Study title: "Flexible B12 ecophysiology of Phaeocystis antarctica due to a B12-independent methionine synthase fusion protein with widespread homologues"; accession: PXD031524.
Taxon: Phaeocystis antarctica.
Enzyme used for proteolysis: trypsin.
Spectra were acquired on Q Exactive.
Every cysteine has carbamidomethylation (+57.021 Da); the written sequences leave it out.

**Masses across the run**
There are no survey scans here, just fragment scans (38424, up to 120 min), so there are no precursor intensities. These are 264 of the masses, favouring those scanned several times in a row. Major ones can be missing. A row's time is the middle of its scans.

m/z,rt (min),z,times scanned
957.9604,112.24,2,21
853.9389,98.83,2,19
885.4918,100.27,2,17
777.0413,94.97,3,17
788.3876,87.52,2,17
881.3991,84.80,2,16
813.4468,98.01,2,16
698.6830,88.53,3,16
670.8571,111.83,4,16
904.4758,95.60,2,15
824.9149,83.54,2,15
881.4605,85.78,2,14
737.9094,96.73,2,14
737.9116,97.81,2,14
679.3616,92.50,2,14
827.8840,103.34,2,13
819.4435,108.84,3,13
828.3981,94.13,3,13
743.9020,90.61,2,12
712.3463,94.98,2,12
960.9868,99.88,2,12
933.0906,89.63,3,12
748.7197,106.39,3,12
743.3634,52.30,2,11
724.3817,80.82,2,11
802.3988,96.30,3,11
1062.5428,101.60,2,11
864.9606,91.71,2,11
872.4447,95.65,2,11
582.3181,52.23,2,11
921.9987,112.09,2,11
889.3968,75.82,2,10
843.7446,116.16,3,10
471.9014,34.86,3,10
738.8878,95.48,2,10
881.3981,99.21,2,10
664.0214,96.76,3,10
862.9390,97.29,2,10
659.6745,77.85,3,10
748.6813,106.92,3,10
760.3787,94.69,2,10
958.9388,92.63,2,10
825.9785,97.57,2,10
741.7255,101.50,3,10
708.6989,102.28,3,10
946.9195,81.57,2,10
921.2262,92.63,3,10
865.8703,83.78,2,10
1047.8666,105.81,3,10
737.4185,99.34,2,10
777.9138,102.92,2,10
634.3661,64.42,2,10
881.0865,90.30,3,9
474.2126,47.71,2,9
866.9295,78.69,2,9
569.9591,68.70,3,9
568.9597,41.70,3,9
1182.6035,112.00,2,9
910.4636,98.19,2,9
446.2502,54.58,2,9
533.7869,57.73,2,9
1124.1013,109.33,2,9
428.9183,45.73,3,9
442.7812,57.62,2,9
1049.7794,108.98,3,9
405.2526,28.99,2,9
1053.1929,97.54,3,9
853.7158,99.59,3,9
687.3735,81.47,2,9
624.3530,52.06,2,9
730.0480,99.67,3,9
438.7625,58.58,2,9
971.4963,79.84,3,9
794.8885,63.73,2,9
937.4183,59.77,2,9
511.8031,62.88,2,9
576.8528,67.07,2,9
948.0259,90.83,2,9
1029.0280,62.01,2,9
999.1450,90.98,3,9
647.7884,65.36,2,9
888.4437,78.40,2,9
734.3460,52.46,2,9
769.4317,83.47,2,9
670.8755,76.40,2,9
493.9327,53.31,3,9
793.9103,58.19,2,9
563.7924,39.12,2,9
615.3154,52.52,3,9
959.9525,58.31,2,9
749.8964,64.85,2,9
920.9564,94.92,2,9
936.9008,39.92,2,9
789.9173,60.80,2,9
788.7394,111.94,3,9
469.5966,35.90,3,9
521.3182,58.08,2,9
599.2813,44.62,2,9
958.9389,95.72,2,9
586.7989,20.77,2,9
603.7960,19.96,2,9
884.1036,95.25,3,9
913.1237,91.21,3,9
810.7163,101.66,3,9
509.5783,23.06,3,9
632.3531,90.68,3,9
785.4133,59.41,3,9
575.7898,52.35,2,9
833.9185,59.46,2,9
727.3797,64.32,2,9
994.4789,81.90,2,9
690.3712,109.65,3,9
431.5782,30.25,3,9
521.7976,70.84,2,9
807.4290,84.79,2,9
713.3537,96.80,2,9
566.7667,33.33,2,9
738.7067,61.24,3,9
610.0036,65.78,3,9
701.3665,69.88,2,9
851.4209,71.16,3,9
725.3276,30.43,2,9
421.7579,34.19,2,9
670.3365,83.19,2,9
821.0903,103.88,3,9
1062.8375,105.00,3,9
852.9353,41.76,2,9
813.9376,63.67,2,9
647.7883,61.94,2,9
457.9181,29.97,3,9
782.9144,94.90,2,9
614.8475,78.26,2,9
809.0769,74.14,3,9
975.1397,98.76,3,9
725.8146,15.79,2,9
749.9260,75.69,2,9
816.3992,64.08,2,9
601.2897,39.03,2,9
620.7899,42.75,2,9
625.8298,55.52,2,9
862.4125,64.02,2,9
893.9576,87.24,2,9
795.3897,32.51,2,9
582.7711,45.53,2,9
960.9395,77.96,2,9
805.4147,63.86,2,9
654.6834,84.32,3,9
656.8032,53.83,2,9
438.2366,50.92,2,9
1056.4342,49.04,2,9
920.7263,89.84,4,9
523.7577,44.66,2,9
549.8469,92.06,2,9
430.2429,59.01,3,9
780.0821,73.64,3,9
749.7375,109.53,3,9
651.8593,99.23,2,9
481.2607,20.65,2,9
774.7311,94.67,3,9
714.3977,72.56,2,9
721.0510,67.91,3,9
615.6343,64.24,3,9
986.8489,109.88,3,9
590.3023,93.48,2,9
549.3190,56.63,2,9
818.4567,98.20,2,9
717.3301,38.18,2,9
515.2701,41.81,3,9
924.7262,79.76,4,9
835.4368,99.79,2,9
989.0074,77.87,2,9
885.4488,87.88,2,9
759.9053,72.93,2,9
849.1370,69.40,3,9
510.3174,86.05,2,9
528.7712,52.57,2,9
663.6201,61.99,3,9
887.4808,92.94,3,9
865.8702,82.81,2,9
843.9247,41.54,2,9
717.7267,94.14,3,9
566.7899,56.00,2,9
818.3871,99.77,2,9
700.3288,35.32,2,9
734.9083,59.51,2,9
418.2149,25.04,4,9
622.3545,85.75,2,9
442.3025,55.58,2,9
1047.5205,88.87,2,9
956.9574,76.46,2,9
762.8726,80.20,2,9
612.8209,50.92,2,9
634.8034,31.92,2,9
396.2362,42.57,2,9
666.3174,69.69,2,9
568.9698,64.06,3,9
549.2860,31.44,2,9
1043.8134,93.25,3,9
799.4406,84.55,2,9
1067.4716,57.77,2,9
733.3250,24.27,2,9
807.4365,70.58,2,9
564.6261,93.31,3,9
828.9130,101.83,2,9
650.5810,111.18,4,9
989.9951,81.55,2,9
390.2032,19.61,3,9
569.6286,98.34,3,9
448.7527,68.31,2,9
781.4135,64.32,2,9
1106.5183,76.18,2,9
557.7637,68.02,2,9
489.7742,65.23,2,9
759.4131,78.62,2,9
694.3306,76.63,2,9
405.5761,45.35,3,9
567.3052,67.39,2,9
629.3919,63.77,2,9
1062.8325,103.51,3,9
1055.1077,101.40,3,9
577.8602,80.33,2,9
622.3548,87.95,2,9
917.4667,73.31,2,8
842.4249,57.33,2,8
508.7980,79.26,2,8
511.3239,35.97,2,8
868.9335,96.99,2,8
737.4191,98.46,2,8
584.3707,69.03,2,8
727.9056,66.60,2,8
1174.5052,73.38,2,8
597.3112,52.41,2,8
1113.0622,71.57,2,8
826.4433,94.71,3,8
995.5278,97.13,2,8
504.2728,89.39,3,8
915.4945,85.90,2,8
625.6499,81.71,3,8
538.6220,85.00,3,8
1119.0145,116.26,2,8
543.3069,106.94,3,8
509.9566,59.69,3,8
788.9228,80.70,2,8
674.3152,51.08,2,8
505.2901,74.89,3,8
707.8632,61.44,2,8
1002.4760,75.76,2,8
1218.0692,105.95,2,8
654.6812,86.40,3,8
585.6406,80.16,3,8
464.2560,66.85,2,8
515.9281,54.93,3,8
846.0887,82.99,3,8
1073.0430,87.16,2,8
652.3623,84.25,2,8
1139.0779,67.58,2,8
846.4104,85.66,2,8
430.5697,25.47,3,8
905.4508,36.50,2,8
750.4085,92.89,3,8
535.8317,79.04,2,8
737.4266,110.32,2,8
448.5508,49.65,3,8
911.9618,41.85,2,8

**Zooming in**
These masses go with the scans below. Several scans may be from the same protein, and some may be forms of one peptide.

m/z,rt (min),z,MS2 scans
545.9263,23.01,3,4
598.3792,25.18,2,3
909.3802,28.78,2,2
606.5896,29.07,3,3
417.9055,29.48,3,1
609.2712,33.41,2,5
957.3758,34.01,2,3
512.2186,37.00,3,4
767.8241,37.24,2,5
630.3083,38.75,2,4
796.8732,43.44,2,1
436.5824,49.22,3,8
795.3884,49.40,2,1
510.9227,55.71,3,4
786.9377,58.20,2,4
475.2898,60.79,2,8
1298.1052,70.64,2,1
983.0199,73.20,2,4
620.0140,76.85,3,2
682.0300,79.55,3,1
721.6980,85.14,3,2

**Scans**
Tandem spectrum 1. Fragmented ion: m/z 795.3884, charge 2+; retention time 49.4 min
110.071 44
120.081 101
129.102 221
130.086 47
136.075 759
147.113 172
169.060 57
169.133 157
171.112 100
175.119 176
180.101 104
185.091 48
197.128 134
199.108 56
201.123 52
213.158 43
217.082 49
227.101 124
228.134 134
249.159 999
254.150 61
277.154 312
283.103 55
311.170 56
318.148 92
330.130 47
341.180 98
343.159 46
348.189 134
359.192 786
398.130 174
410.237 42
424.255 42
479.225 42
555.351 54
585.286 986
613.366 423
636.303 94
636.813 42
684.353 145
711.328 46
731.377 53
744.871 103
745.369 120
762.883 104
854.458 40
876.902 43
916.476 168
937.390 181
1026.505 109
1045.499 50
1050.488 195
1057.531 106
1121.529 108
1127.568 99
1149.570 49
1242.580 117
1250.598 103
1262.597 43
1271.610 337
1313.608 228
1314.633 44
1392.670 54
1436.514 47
Peak identities:
  249.159 a2
  585.286 y5
  359.192 y3
  136.075 Y immonium
  277.154 b2
  1313.608 y13
  129.102 y1-H2O
  147.113 y1
  169.133 int VP-CO
  684.353 y6
  348.189 b3
  197.128 int VP
  227.101 int PE
  1242.580 y12
  1026.505 y10
  171.112 int GL
  341.180 y3-H2O
  199.108 int PE-CO
  217.082 int DT
  130.086 y1-NH3
  343.159 int GDGL
  213.158 int LV
  854.458 y8
Ranking:
* YIADTGDGLVPEPDK (confidence 99%)
From: 2-oxoglutarate dehydrogenase, mitochondrial (PANT1444_LOCUS13180, A0A7S0HQJ4)
Likely also present: AGVITVIGGGDTATACK [z=2] - b3 228.134, y4 479.225, y11 1050.488, y13 1250.598

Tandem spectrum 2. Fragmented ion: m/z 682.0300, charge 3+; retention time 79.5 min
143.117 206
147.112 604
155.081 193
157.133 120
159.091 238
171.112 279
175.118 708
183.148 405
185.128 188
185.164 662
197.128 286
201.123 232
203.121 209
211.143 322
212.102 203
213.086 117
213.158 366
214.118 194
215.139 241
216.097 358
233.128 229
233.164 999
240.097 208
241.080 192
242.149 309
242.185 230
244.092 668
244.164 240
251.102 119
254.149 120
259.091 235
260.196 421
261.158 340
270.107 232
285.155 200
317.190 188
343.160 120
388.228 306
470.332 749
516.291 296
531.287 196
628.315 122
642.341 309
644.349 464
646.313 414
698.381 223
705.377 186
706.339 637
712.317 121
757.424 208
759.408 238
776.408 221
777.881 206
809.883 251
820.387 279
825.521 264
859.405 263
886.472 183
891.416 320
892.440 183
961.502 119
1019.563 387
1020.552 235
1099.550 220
Peak identities:
  185.164 a2
  706.339 y6
  147.112 y1
  213.158 b2
  891.416 y8
  642.341 y6-CH4SO
  820.387 y7
  698.381 b9
Ranking:
* IVAGGTAGAIASAIANPSDLM[Oxidation]K (confidence 90%)
From: Mitochondrial carrier protein (PANT1444_LOCUS14358, A0A7S0HS83)

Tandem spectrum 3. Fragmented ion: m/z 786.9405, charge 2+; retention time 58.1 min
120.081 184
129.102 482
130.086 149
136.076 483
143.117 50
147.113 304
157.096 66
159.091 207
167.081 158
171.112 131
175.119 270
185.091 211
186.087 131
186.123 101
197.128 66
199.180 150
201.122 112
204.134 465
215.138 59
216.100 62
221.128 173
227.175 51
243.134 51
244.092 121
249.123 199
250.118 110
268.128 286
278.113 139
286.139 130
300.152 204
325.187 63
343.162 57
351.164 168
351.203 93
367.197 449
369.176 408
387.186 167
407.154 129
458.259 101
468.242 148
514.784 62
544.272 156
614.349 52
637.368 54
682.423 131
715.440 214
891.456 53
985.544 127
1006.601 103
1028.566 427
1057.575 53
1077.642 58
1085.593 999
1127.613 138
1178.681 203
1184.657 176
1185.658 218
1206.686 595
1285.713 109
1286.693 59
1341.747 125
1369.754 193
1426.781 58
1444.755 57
Peak identities:
  1206.686 b11
  136.076 Y immonium
  129.102 y1-H2O
  204.134 y2
  367.197 y3
  147.113 y1
  300.152 b3
  1178.681 a11
  1369.754 b12
  130.086 y1-NH3
  682.423 b6
  171.112 b2
  1341.747 a12
  1006.601 b9
  186.123 y2-H2O
  325.187 int PLN
  1426.781 b13
  1077.642 b10
  637.368 y11(2+)
  891.456 y8
  143.117 a2
Ranking:
* LGEILRPLNAEYGK (confidence 99%)
From: Photosystem II reaction center protein H (psbH, G9FIA3)

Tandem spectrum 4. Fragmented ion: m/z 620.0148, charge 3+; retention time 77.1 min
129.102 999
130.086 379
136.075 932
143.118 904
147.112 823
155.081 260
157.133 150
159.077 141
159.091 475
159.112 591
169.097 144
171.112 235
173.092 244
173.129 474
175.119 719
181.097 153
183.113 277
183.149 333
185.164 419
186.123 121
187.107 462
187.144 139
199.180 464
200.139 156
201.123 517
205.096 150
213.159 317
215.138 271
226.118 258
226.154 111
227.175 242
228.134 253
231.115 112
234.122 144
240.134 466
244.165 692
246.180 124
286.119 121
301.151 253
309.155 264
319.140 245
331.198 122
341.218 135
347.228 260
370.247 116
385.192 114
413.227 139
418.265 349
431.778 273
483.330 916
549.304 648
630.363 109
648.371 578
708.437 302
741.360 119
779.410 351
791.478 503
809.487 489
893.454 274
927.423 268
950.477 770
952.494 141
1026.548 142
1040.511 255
Peak identities:
  129.102 y1-H2O
  483.330 b4
  147.112 y1
  950.477 y9
  549.304 y5
  648.371 y6
  201.123 y4-NH3(2+)
  791.478 b8-H2O
  809.487 b8
  130.086 y1-NH3
  779.410 y7
  418.265 y4
  708.437 b7
  893.454 y8
  347.228 y3
  226.118 int PGA
  228.134 b2
  200.139 a2
  246.180 y2
  370.247 b3
  630.363 y6-H2O
Ranking:
* LNK[Methyl]IPGATVGNMVMATVK (confidence 90%)
From: 60S ribosomal protein L23 (PANT1444_LOCUS20508, A0A7S0I4L7)

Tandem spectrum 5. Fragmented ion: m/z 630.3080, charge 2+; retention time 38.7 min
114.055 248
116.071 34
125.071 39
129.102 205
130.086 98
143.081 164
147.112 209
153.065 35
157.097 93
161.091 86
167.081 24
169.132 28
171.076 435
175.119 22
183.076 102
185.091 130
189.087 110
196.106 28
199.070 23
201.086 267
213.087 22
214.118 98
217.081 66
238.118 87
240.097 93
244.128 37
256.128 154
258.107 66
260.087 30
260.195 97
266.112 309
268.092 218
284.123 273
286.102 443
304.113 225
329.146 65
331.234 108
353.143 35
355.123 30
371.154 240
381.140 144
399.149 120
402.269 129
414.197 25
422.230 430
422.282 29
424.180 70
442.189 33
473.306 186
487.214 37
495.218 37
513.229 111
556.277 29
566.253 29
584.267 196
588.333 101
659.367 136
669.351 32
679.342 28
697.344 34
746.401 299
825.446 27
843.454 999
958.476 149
Peak identities:
  843.454 y9
  286.102 int STD-H2O
  171.076 int ST-H2O
  422.230 y9(2+)
  746.401 y8
  284.123 b3-H2O
  201.086 b2
  114.055 b1
  371.154 int DPSA
  304.113 int STD
  147.112 y1
  129.102 y1-H2O
  473.306 y5
  143.081 int AA
  256.128 int PSA
  958.476 y10
  659.367 y7
  185.091 int PS
  402.269 y4
  399.149 b4-H2O
  513.229 int PSADAA
  189.087 int ST
  331.234 y3
  183.076 b2-H2O
  588.333 y6
  214.118 int AAA
  130.086 y1-NH3
  260.195 y2
  157.097 int PS-CO
  238.118 int PSA-H2O
  161.091 int ST-CO
  258.107 int ADA
  217.081 int TD
  329.146 int ADAA
  442.189 int PSADA
  825.446 y9-H2O
  167.081 int PS-H2O
  199.070 int TD-H2O
  213.087 int DP
Ranking:
* [Acetyl]-ASTDPSADAAALK (confidence 99%)
From: Small ribosomal subunit protein uS10 domain-containing protein (PANT1444_LOCUS21160, A0A7S0I5H7)

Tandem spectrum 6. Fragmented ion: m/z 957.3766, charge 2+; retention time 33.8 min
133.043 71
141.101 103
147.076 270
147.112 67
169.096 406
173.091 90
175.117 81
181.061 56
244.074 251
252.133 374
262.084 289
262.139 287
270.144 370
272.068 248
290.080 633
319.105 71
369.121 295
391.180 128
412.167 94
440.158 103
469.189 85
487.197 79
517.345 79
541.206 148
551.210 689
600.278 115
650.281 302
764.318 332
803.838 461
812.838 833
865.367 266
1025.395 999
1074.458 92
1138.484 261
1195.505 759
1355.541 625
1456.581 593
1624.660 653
Peak identities:
  1025.395 y8
  812.838 y14(2+)
  1195.505 y10
  551.210 y4
  1624.660 y14
  290.080 b2
  1355.541 y11
  1456.581 y12
  803.838 y14-H2O(2+)
  169.096 int PA
  252.133 int PAT-H2O
  270.144 int PAT
  764.318 y6
  650.281 y5
  369.121 b3-H2O
  262.084 a2
  262.139 y2
  865.367 y7
  1138.484 y9
  272.068 b2-H2O
  541.206 b5-H2O
  391.180 y3
  600.278 int PATCGI
  440.158 b4-H2O
  141.101 int PA-CO
  173.091 int AT
  487.197 int PATCG
  319.105 int TCG
  133.043 C(cam) immonium
  147.112 y1
Ranking:
* ECPATCGICTNVCEDK (confidence 99%)
From: ShKT domain-containing protein (PANT1444_LOCUS8995, A0A7S0EJK6)

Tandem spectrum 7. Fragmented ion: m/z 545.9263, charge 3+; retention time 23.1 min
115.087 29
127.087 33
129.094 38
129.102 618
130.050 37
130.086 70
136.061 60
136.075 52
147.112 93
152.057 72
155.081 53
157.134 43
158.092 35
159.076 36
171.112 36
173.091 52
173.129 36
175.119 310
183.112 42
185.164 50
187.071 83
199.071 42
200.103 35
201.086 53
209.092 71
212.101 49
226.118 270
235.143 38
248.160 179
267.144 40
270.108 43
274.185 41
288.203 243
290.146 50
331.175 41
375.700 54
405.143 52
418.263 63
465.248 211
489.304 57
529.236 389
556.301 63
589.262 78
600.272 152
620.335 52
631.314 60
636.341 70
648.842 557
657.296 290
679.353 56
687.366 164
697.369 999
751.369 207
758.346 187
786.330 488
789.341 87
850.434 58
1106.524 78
Peak identities: -
Ranking: no confident match

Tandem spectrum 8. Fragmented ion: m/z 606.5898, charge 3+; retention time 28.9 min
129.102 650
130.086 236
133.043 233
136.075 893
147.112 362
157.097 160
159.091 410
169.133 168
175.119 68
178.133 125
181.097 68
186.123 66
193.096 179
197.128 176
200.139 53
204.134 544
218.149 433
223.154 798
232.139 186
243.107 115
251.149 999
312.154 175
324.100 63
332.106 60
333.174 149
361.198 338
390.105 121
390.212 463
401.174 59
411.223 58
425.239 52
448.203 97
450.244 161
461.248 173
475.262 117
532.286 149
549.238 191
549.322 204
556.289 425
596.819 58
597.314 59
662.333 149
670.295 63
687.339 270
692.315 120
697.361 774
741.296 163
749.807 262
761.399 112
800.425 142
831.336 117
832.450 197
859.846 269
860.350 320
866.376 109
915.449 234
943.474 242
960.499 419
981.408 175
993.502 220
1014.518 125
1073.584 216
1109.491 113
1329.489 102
Peak identities:
  136.075 Y immonium
  129.102 a2
  204.134 y2
  390.212 y3
  159.091 W immonium
  147.112 y1
  860.350 y15(2+) isotope
  859.846 y15(2+)
  749.807 y13(2+)
  130.086 y1-NH3
  133.043 C(cam) immonium
  981.408 y9
  461.248 y4
  741.296 y13-NH3(2+)
  157.097 b2
  532.286 y5
  390.105 int CND
  692.315 y6
  831.336 y14(2+)
  1109.491 y10
  866.376 y8
  186.123 y2-H2O
Ranking:
* VGYCNDKDSSCAAWGK (confidence 99%)
From: ShKT domain-containing protein (PANT1444_LOCUS8995, A0A7S0EJK6)

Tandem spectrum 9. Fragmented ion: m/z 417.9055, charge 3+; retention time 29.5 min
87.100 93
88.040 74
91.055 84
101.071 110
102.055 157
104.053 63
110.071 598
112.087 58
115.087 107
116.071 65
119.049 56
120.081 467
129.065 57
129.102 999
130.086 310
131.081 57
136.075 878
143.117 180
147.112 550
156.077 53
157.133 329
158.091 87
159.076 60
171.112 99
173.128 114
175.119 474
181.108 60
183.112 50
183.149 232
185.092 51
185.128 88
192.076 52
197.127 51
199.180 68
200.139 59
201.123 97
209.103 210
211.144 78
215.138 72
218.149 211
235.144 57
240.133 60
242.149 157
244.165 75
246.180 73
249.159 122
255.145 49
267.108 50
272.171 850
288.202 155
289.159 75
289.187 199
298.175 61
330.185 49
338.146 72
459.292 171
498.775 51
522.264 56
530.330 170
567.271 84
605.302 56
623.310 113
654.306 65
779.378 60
Peak identities:
  129.102 y1-H2O
  110.071 H immonium
  147.112 y1
  157.133 a2
  130.086 y1-NH3
  218.149 y2
  289.187 y3
  459.292 y5
  530.330 y6
  242.149 int AGI
  102.055 E immonium
  623.310 b6
  201.123 y2-NH3
  185.128 b2
  338.146 int AHE
  200.139 y2-H2O
  522.264 b5
  605.302 b6-H2O
  498.775 y10(2+)
Ranking:
* ALAHETVAGIAAK (confidence 99%)
From: NADP-dependent oxidoreductase domain-containing protein (PANT1444_LOCUS8171, A0A7S0HID1)

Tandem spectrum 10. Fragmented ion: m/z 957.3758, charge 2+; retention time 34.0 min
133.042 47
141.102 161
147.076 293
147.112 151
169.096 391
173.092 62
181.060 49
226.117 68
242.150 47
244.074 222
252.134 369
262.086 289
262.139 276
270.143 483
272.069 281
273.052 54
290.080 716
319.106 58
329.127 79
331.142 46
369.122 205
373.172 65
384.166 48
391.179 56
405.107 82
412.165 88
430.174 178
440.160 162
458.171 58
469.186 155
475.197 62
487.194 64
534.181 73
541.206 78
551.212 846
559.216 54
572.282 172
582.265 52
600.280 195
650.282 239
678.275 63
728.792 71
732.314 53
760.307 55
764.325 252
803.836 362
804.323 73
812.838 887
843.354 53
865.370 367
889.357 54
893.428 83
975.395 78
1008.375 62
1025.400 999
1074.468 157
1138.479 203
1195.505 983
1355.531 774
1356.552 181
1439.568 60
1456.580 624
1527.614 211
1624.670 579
Same precursor as scan 6 and at about the same time. Recurring here: that scan's y7, y8, y9, y10, y11, y12, y14 and y14(2+).
Peak identities:
  1025.400 y8
  1195.505 y10
  812.838 y14(2+)
  551.212 y4
  1355.531 y11
  290.080 b2
  1456.580 y12
  1624.670 y14
  270.143 int PAT
  169.096 int PA
  252.134 int PAT-H2O
  865.370 y7
  803.836 y14-H2O(2+)
  262.086 a2
  272.069 b2-H2O
  262.139 y2
  764.325 y6
  650.282 y5
  1527.614 y13
  369.122 b3-H2O
  1138.479 y9
  600.280 int PATCGI
  430.174 a4
  440.160 b4-H2O
  141.102 int PA-CO
  147.112 y1
  405.107 int CED
  329.127 int CPA
  541.206 b5-H2O
  534.181 y4-NH3
  804.323 y14-NH3(2+)
  728.792 y12(2+)
  373.172 y3-H2O
  487.194 int PATCG
  678.275 y11(2+)
  173.092 int AT
  475.197 int CTNV
  1008.375 y8-NH3
  1439.568 y12-NH3
  319.106 int TCG
  458.171 b4
  391.179 y3
  889.357 b8
  559.216 b5
  133.042 C(cam) immonium
  331.142 int CGI
Ranking:
* ECPATCGICTNVCEDK (confidence 99%)
From: ShKT domain-containing protein (PANT1444_LOCUS8995, A0A7S0EJK6)

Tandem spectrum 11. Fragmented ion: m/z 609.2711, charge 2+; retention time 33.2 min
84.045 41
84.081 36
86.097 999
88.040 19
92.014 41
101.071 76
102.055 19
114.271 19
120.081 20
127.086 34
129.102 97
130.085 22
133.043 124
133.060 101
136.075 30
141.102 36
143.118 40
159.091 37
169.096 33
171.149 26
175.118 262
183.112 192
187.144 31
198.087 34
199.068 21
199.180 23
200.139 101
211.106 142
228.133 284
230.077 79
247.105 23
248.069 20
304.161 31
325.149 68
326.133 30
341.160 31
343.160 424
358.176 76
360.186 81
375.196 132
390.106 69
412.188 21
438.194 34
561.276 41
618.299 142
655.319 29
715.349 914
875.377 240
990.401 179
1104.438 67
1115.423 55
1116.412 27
Peak identities:
  86.097 L/I immonium
  715.349 y6
  343.160 b3
  228.133 b2
  175.118 y1
  875.377 y7
  990.401 y8
  211.106 b2-NH3
  618.299 y5
  375.196 y3
  133.043 C(cam) immonium
  200.139 a2
  230.077 int ND
  358.176 y6(2+)
  390.106 int NDC
  325.149 b3-H2O
  1104.438 y9
  561.276 y4
  84.045 E-H2O immonium
  159.091 W immonium
  438.194 y7(2+)
  304.161 y2
  341.160 int PGW
  326.133 b3-NH3
  102.055 E immonium
  88.040 D immonium
Ranking:
* LNDCPGWAER (confidence 99%)
From: ShKT domain-containing protein (PANT1444_LOCUS8995, A0A7S0EJK6)

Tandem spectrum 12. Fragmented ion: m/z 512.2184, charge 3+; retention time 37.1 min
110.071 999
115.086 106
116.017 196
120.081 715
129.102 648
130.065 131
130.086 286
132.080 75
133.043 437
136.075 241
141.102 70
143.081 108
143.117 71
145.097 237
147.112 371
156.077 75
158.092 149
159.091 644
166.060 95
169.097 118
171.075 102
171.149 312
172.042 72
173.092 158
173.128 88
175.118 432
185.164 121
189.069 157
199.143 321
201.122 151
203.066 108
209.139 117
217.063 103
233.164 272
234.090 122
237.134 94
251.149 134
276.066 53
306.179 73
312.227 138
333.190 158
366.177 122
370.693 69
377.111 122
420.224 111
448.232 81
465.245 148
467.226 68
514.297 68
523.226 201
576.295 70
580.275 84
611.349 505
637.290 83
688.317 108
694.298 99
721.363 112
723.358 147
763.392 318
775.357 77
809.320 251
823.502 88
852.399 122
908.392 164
Peak identities:
  110.071 H immonium
  129.102 y1-H2O
  159.091 W immonium
  133.043 a1
  147.112 y1
  130.086 y1-NH3
  809.320 y6
  523.226 y8(2+)
  908.392 y7
  333.190 y2
  465.245 int DIHV
  366.177 int DIH
  234.090 a2
  377.111 b3
  420.224 y3
  694.298 y5
  637.290 y10(2+)
  467.226 int TDIH
Ranking:
* CTDIHVDCNSWK (confidence 99%)
From: ShKT domain-containing protein (PANT1444_LOCUS8995, A0A7S0EJK6)

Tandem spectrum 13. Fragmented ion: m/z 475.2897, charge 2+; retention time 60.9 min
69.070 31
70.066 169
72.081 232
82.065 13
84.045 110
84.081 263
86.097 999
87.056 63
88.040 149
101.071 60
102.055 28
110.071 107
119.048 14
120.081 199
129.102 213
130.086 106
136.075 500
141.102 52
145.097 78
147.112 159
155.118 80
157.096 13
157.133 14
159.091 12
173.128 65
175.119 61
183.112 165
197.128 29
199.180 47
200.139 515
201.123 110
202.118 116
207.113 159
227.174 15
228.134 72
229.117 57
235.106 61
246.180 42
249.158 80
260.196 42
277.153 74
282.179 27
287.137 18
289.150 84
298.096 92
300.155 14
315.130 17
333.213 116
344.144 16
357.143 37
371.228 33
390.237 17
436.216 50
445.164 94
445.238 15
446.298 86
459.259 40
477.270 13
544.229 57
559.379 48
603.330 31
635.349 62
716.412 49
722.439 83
Peak identities:
  86.097 L/I immonium
  200.139 a2
  136.075 Y immonium
  84.081 K-NH3 immonium
  72.081 V immonium
  129.102 y1-H2O
  183.112 int IS-H2O
  147.112 y1
  333.213 y3
  201.123 int IS
  130.086 y1-NH3
  446.298 y4
  722.439 y6
  249.158 int LY-CO
  277.153 int LY
  228.134 b2
  173.128 int IS-CO
  87.056 a1
  559.379 y5
  199.180 int II-CO
  246.180 y2
  390.237 int LYI
  227.174 int II
  477.270 int YIIS
Ranking:
* NLYIISVK (confidence 99%)
From: 60S ribosomal protein L23 (PANT1444_LOCUS20508, A0A7S0I4L7)

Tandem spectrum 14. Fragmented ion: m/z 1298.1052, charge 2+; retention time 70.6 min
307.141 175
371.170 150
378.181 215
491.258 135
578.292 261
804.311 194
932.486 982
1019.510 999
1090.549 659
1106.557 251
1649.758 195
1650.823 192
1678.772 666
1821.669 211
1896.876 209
Peak identities:
  1019.510 y10
  932.486 y9
  1090.549 y11
  578.292 y5
  378.181 y3
  1896.876 y19
  1649.758 y17
  307.141 y2
  371.170 int CPL
  491.258 y4
Ranking:
* LTNCPLSCGSCAALASPSGLSLACK (confidence 90%)
From: ShKT domain-containing protein (PANT1444_LOCUS8995, A0A7S0EJK6)

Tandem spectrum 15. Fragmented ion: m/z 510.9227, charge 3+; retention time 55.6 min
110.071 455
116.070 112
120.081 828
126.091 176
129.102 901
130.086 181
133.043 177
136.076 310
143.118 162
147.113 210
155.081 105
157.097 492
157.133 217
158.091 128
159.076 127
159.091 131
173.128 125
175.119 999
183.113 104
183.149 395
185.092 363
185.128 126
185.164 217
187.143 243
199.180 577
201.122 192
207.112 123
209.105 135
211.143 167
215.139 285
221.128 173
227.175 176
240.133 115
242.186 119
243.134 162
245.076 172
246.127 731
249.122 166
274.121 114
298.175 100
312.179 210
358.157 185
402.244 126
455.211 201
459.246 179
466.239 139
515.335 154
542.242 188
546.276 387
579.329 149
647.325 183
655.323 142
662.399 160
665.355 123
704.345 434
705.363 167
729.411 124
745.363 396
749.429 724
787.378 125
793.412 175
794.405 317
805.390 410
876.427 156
Peak identities:
  175.119 y1
  120.081 F immonium
  157.097 a2
  110.071 H immonium
  704.345 y6
  805.390 y7
  546.276 y4
  185.092 b2
  312.179 y2
  455.211 int PIED
  542.242 b5
  358.157 int IED
  647.325 y5
  459.246 y3
  876.427 y8
  655.323 b6
  158.091 y1-NH3
  787.378 y7-H2O
  298.175 b3
Ranking:
* SPIEDLATGTSFHR (confidence 99%)
From: 2-oxoglutarate dehydrogenase, mitochondrial (PANT1444_LOCUS13180, A0A7S0HQJ4)

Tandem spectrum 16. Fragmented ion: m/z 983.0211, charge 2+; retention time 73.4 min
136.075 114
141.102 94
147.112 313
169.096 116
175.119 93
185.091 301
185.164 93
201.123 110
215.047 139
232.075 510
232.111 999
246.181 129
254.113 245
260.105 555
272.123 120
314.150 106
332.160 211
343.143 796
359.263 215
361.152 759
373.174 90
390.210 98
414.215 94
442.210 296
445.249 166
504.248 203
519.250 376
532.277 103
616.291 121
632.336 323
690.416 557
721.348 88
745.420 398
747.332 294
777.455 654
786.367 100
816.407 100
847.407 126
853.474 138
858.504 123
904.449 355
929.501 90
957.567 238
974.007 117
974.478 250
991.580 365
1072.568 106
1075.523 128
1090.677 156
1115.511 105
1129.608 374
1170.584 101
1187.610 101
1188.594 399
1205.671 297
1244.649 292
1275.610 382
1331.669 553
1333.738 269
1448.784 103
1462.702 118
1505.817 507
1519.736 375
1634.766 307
Peak identities:
  232.111 a2
  343.143 b3-H2O
  361.152 b3
  777.455 y7
  690.416 y6
  260.105 b2
  1505.817 y14
  1188.594 b11
  1275.610 b12
  991.580 y9
  147.112 y1
  185.091 int SP
  1205.671 y11
  442.210 b4-H2O
  974.478 b9
  359.263 y3
  332.160 int PSF
  853.474 y16(2+)
  246.181 y2
  1075.523 b10
  272.123 int VGD
  974.007 parent-H2O(2+)
  201.123 int VT
  314.150 int PSF-H2O
  1448.784 y13
  1170.584 b11-H2O
  721.348 b14-H2O(2+)
Ranking:
* CVTVGDKDVTISPSFLVK (confidence 99%)
From: Uncharacterized protein (PANT1444_LOCUS14350, A0A7S0EX36)

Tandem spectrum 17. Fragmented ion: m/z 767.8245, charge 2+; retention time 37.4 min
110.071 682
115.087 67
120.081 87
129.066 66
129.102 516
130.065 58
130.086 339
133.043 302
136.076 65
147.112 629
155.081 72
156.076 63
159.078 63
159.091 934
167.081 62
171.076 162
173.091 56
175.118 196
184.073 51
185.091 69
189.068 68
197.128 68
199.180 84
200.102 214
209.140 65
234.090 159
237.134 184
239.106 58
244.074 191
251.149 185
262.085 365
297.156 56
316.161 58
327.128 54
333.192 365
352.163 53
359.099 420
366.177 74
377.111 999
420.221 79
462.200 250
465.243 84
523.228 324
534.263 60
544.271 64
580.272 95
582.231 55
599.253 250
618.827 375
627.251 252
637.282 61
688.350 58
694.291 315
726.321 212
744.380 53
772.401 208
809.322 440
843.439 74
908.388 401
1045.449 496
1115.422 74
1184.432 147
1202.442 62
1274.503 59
The same neutral mass as scan 12, at another charge and at about the same time. The peaks in common include that scan's y1, y2, y3, y5, y6, y7, y8(2+) and y10(2+).
Peak identities:
  377.111 b3
  159.091 W immonium
  110.071 H immonium
  147.112 y1
  129.102 y1-H2O
  1045.449 y8
  809.322 y6
  359.099 b3-H2O
  908.388 y7
  333.192 y2
  262.085 b2
  130.086 y1-NH3
  523.228 y8(2+)
  694.291 y5
  133.043 a1
  627.251 b5
  726.321 b6
  244.074 b2-H2O
  251.149 int IH
  237.134 int HV
  234.090 a2
  1184.432 b10-H2O
  465.243 int DIHV
  420.221 y3
  1115.422 b9
  366.177 int DIH
  209.140 int HV-CO
  1202.442 b10
  637.282 y10(2+)
  534.263 y4
  316.161 y2-NH3
  352.163 int HVD
Ranking:
* CTDIHVDCNSWK (confidence 99%)
From: ShKT domain-containing protein (PANT1444_LOCUS8995, A0A7S0EJK6)

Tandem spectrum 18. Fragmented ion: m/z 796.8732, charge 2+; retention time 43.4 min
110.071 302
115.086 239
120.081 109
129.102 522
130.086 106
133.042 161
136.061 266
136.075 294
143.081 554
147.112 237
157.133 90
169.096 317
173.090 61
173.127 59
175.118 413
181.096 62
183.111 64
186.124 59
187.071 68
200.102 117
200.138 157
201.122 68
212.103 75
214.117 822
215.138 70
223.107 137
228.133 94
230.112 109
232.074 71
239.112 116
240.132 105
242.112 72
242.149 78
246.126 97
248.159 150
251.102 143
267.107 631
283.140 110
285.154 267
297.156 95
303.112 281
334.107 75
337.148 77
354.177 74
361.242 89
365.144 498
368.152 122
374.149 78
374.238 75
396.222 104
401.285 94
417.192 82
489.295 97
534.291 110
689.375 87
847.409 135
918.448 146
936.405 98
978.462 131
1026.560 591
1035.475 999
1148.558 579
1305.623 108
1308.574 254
Peak identities:
  1035.475 y9
  214.117 b3
  1148.558 y10
  143.081 b2
  129.102 y1-H2O
  303.112 int AAC
  285.154 b4
  1308.574 y11
  115.086 a2
  147.112 y1
  133.042 C(cam) immonium
  248.159 y2
  978.462 y8
  130.086 y1-NH3
  489.295 y4
  361.242 y3
  689.375 y6
  374.149 int AAAC
  186.124 a3
Ranking:
* AAAACLGCEEAQLTK (confidence 99%)
From: Myosin motor domain-containing protein (PANT1444_LOCUS1415, A0A7S0DY32)

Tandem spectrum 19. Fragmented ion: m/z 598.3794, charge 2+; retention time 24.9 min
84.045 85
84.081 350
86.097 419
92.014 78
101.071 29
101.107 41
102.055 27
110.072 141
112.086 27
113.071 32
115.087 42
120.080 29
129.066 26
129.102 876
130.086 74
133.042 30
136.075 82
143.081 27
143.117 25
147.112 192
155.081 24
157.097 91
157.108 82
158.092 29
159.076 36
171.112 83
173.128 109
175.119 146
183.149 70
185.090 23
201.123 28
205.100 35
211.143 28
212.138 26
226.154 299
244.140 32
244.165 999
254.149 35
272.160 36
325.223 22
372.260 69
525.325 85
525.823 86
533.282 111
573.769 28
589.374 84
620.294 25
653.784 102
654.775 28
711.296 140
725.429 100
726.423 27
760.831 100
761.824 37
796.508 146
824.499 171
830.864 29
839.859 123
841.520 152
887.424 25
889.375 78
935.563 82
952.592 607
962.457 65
Peak identities:
  244.165 y2
  129.102 y1-H2O
  952.592 b10
  84.081 K-NH3 immonium
  226.154 y2-H2O
  147.112 y1
  824.499 b9
  796.508 a9
  725.429 b8
  525.823 b11(2+) isotope
  525.325 b11(2+)
  589.374 parent-H2O(2+)
  935.563 b10-NH3
  130.086 y1-NH3
  372.260 y3
  101.107 K immonium
  159.076 b2
  325.223 int PVK
Ranking:
* ASKAAKAPVKPK (confidence 90%)
From: Uncharacterized protein (PANT1444_LOCUS16816, A0A7S0F3K4)

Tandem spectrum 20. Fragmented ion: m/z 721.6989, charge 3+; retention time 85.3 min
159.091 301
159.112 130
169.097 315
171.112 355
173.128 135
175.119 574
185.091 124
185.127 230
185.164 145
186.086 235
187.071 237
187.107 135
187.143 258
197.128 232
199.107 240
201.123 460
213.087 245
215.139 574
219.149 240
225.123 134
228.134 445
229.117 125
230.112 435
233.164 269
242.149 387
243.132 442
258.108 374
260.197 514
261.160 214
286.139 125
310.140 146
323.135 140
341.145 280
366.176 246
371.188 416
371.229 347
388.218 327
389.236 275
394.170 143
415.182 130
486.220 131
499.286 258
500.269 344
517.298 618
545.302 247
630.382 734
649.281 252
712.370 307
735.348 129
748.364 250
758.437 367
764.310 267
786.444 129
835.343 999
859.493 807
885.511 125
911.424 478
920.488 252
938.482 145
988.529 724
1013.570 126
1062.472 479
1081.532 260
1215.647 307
Peak identities: -
Ranking: unassigned

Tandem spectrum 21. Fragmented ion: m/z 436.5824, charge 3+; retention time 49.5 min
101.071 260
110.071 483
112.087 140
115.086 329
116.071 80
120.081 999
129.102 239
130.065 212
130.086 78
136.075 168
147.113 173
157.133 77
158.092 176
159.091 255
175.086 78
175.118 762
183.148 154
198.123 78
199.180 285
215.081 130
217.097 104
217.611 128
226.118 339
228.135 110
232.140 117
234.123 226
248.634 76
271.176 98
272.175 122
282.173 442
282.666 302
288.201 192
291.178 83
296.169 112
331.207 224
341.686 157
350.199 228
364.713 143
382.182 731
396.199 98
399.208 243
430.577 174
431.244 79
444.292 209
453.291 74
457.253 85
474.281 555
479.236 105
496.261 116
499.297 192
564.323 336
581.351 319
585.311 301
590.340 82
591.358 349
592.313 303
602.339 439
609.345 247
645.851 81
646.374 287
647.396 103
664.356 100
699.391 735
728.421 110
Peak identities:
  175.118 y1
  699.391 b6
  110.071 H immonium
  602.339 b5
  592.313 y5-NH3
  609.345 y5
  350.199 b6(2+)
  158.092 y1-NH3
  430.577 parent-H2O(3+)
  112.087 R-NH3 immonium
  496.261 y4
  296.169 y5-H2O(2+)
  479.236 y4-NH3
  248.634 y4(2+)
Ranking:
* LHTHLPISPHR (confidence 90%)
From: Uncharacterized protein (PANT1444_LOCUS14240, A0A7S0EWU0)

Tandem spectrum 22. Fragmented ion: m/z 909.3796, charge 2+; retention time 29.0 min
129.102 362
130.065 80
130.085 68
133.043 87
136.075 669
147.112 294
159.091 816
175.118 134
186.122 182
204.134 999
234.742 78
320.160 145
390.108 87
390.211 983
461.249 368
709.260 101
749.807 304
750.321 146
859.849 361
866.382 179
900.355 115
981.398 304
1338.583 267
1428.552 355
Same neutral mass as scan 8, at another charge and at about the same time. Shared peaks include scan 8's y1, y2, y3, y4, y8, y9, y13(2+) and y15(2+).
Peak identities:
  204.134 y2
  390.211 y3
  159.091 W immonium
  136.075 Y immonium
  461.249 y4
  129.102 a2
  859.849 y15(2+)
  1428.552 b13
  981.398 y9
  749.807 y13(2+)
  147.112 y1
  1338.583 y12
  186.122 y2-H2O
  866.382 y8
  320.160 b3
  709.260 b6
  133.043 C(cam) immonium
  390.108 int CND
  130.085 y1-NH3
Ranking:
* VGYCNDKDSSCAAWGK (confidence 99%)
From: ShKT domain-containing protein (PANT1444_LOCUS8995, A0A7S0EJK6)

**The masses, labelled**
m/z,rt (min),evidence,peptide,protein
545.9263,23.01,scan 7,not assigned,-
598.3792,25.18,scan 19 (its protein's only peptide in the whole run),ASKAAKAPVKPK,Uncharacterized protein (A0A7S0F3K4) (rests on one peptide)
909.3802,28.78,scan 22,VGYCNDKDSSCAAWGK,ShKT domain-containing protein (A0A7S0EJK6)
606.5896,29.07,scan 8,VGYCNDKDSSCAAWGK,ShKT domain-containing protein (A0A7S0EJK6)
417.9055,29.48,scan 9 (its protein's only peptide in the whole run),ALAHETVAGIAAK,NADP-dependent oxidoreductase domain-containing protein (A0A7S0HID1) (rests on one peptide)
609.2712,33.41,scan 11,LNDCPGWAER,ShKT domain-containing protein (A0A7S0EJK6)
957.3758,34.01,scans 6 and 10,ECPATCGICTNVCEDK,ShKT domain-containing protein (A0A7S0EJK6)
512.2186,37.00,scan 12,CTDIHVDCNSWK,ShKT domain-containing protein (A0A7S0EJK6)
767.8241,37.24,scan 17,CTDIHVDCNSWK,ShKT domain-containing protein (A0A7S0EJK6)
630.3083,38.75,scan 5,[Acetyl]-ASTDPSADAAALK,Small ribosomal subunit protein uS10 domain-containing protein (A0A7S0I5H7)
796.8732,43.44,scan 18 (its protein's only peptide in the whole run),AAAACLGCEEAQLTK,Myosin motor domain-containing protein (A0A7S0DY32) (rests on one peptide)
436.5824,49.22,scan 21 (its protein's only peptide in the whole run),LHTHLPISPHR,Uncharacterized protein (A0A7S0EWU0) (rests on one peptide)
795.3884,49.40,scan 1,YIADTGDGLVPEPDK,"2-oxoglutarate dehydrogenase, mitochondrial (A0A7S0HQJ4)"
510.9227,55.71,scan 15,SPIEDLATGTSFHR,"2-oxoglutarate dehydrogenase, mitochondrial (A0A7S0HQJ4)"
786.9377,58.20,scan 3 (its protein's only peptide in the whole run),LGEILRPLNAEYGK,psbH (rests on one peptide)
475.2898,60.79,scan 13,NLYIISVK,60S ribosomal protein L23 (A0A7S0I4L7)
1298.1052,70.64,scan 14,LTNCPLSCGSCAALASPSGLSLACK,ShKT domain-containing protein (A0A7S0EJK6)
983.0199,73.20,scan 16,CVTVGDKDVTISPSFLVK,Uncharacterized protein (A0A7S0EX36)
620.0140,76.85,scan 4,LNK[Methyl]IPGATVGNMVMATVK,60S ribosomal protein L23 (A0A7S0I4L7)
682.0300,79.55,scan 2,IVAGGTAGAIASAIANPSDLM[Oxidation]K,Mitochondrial carrier protein (A0A7S0HS83)
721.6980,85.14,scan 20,not assigned,-

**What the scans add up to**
- Scans 1 and 15: 2 peptides of 2-oxoglutarate dehydrogenase, mitochondrial (PANT1444_LOCUS13180, A0A7S0HQJ4). These scans cover residues 864-892 of its 1011 residues.
- Scans 4 and 13: 2 peptides of 60S ribosomal protein L23 (PANT1444_LOCUS20508, A0A7S0I4L7). These scans cover residues 36-43 and 49-66 of its 141 residues.
- Scans 6, 8, 10, 11, 12, 14, 17 and 22: 5 peptides of ShKT domain-containing protein (PANT1444_LOCUS8995, A0A7S0EJK6). These scans cover residues 30-45, 110-121, 152-161, 172-196 and 222-237 of its 287 residues.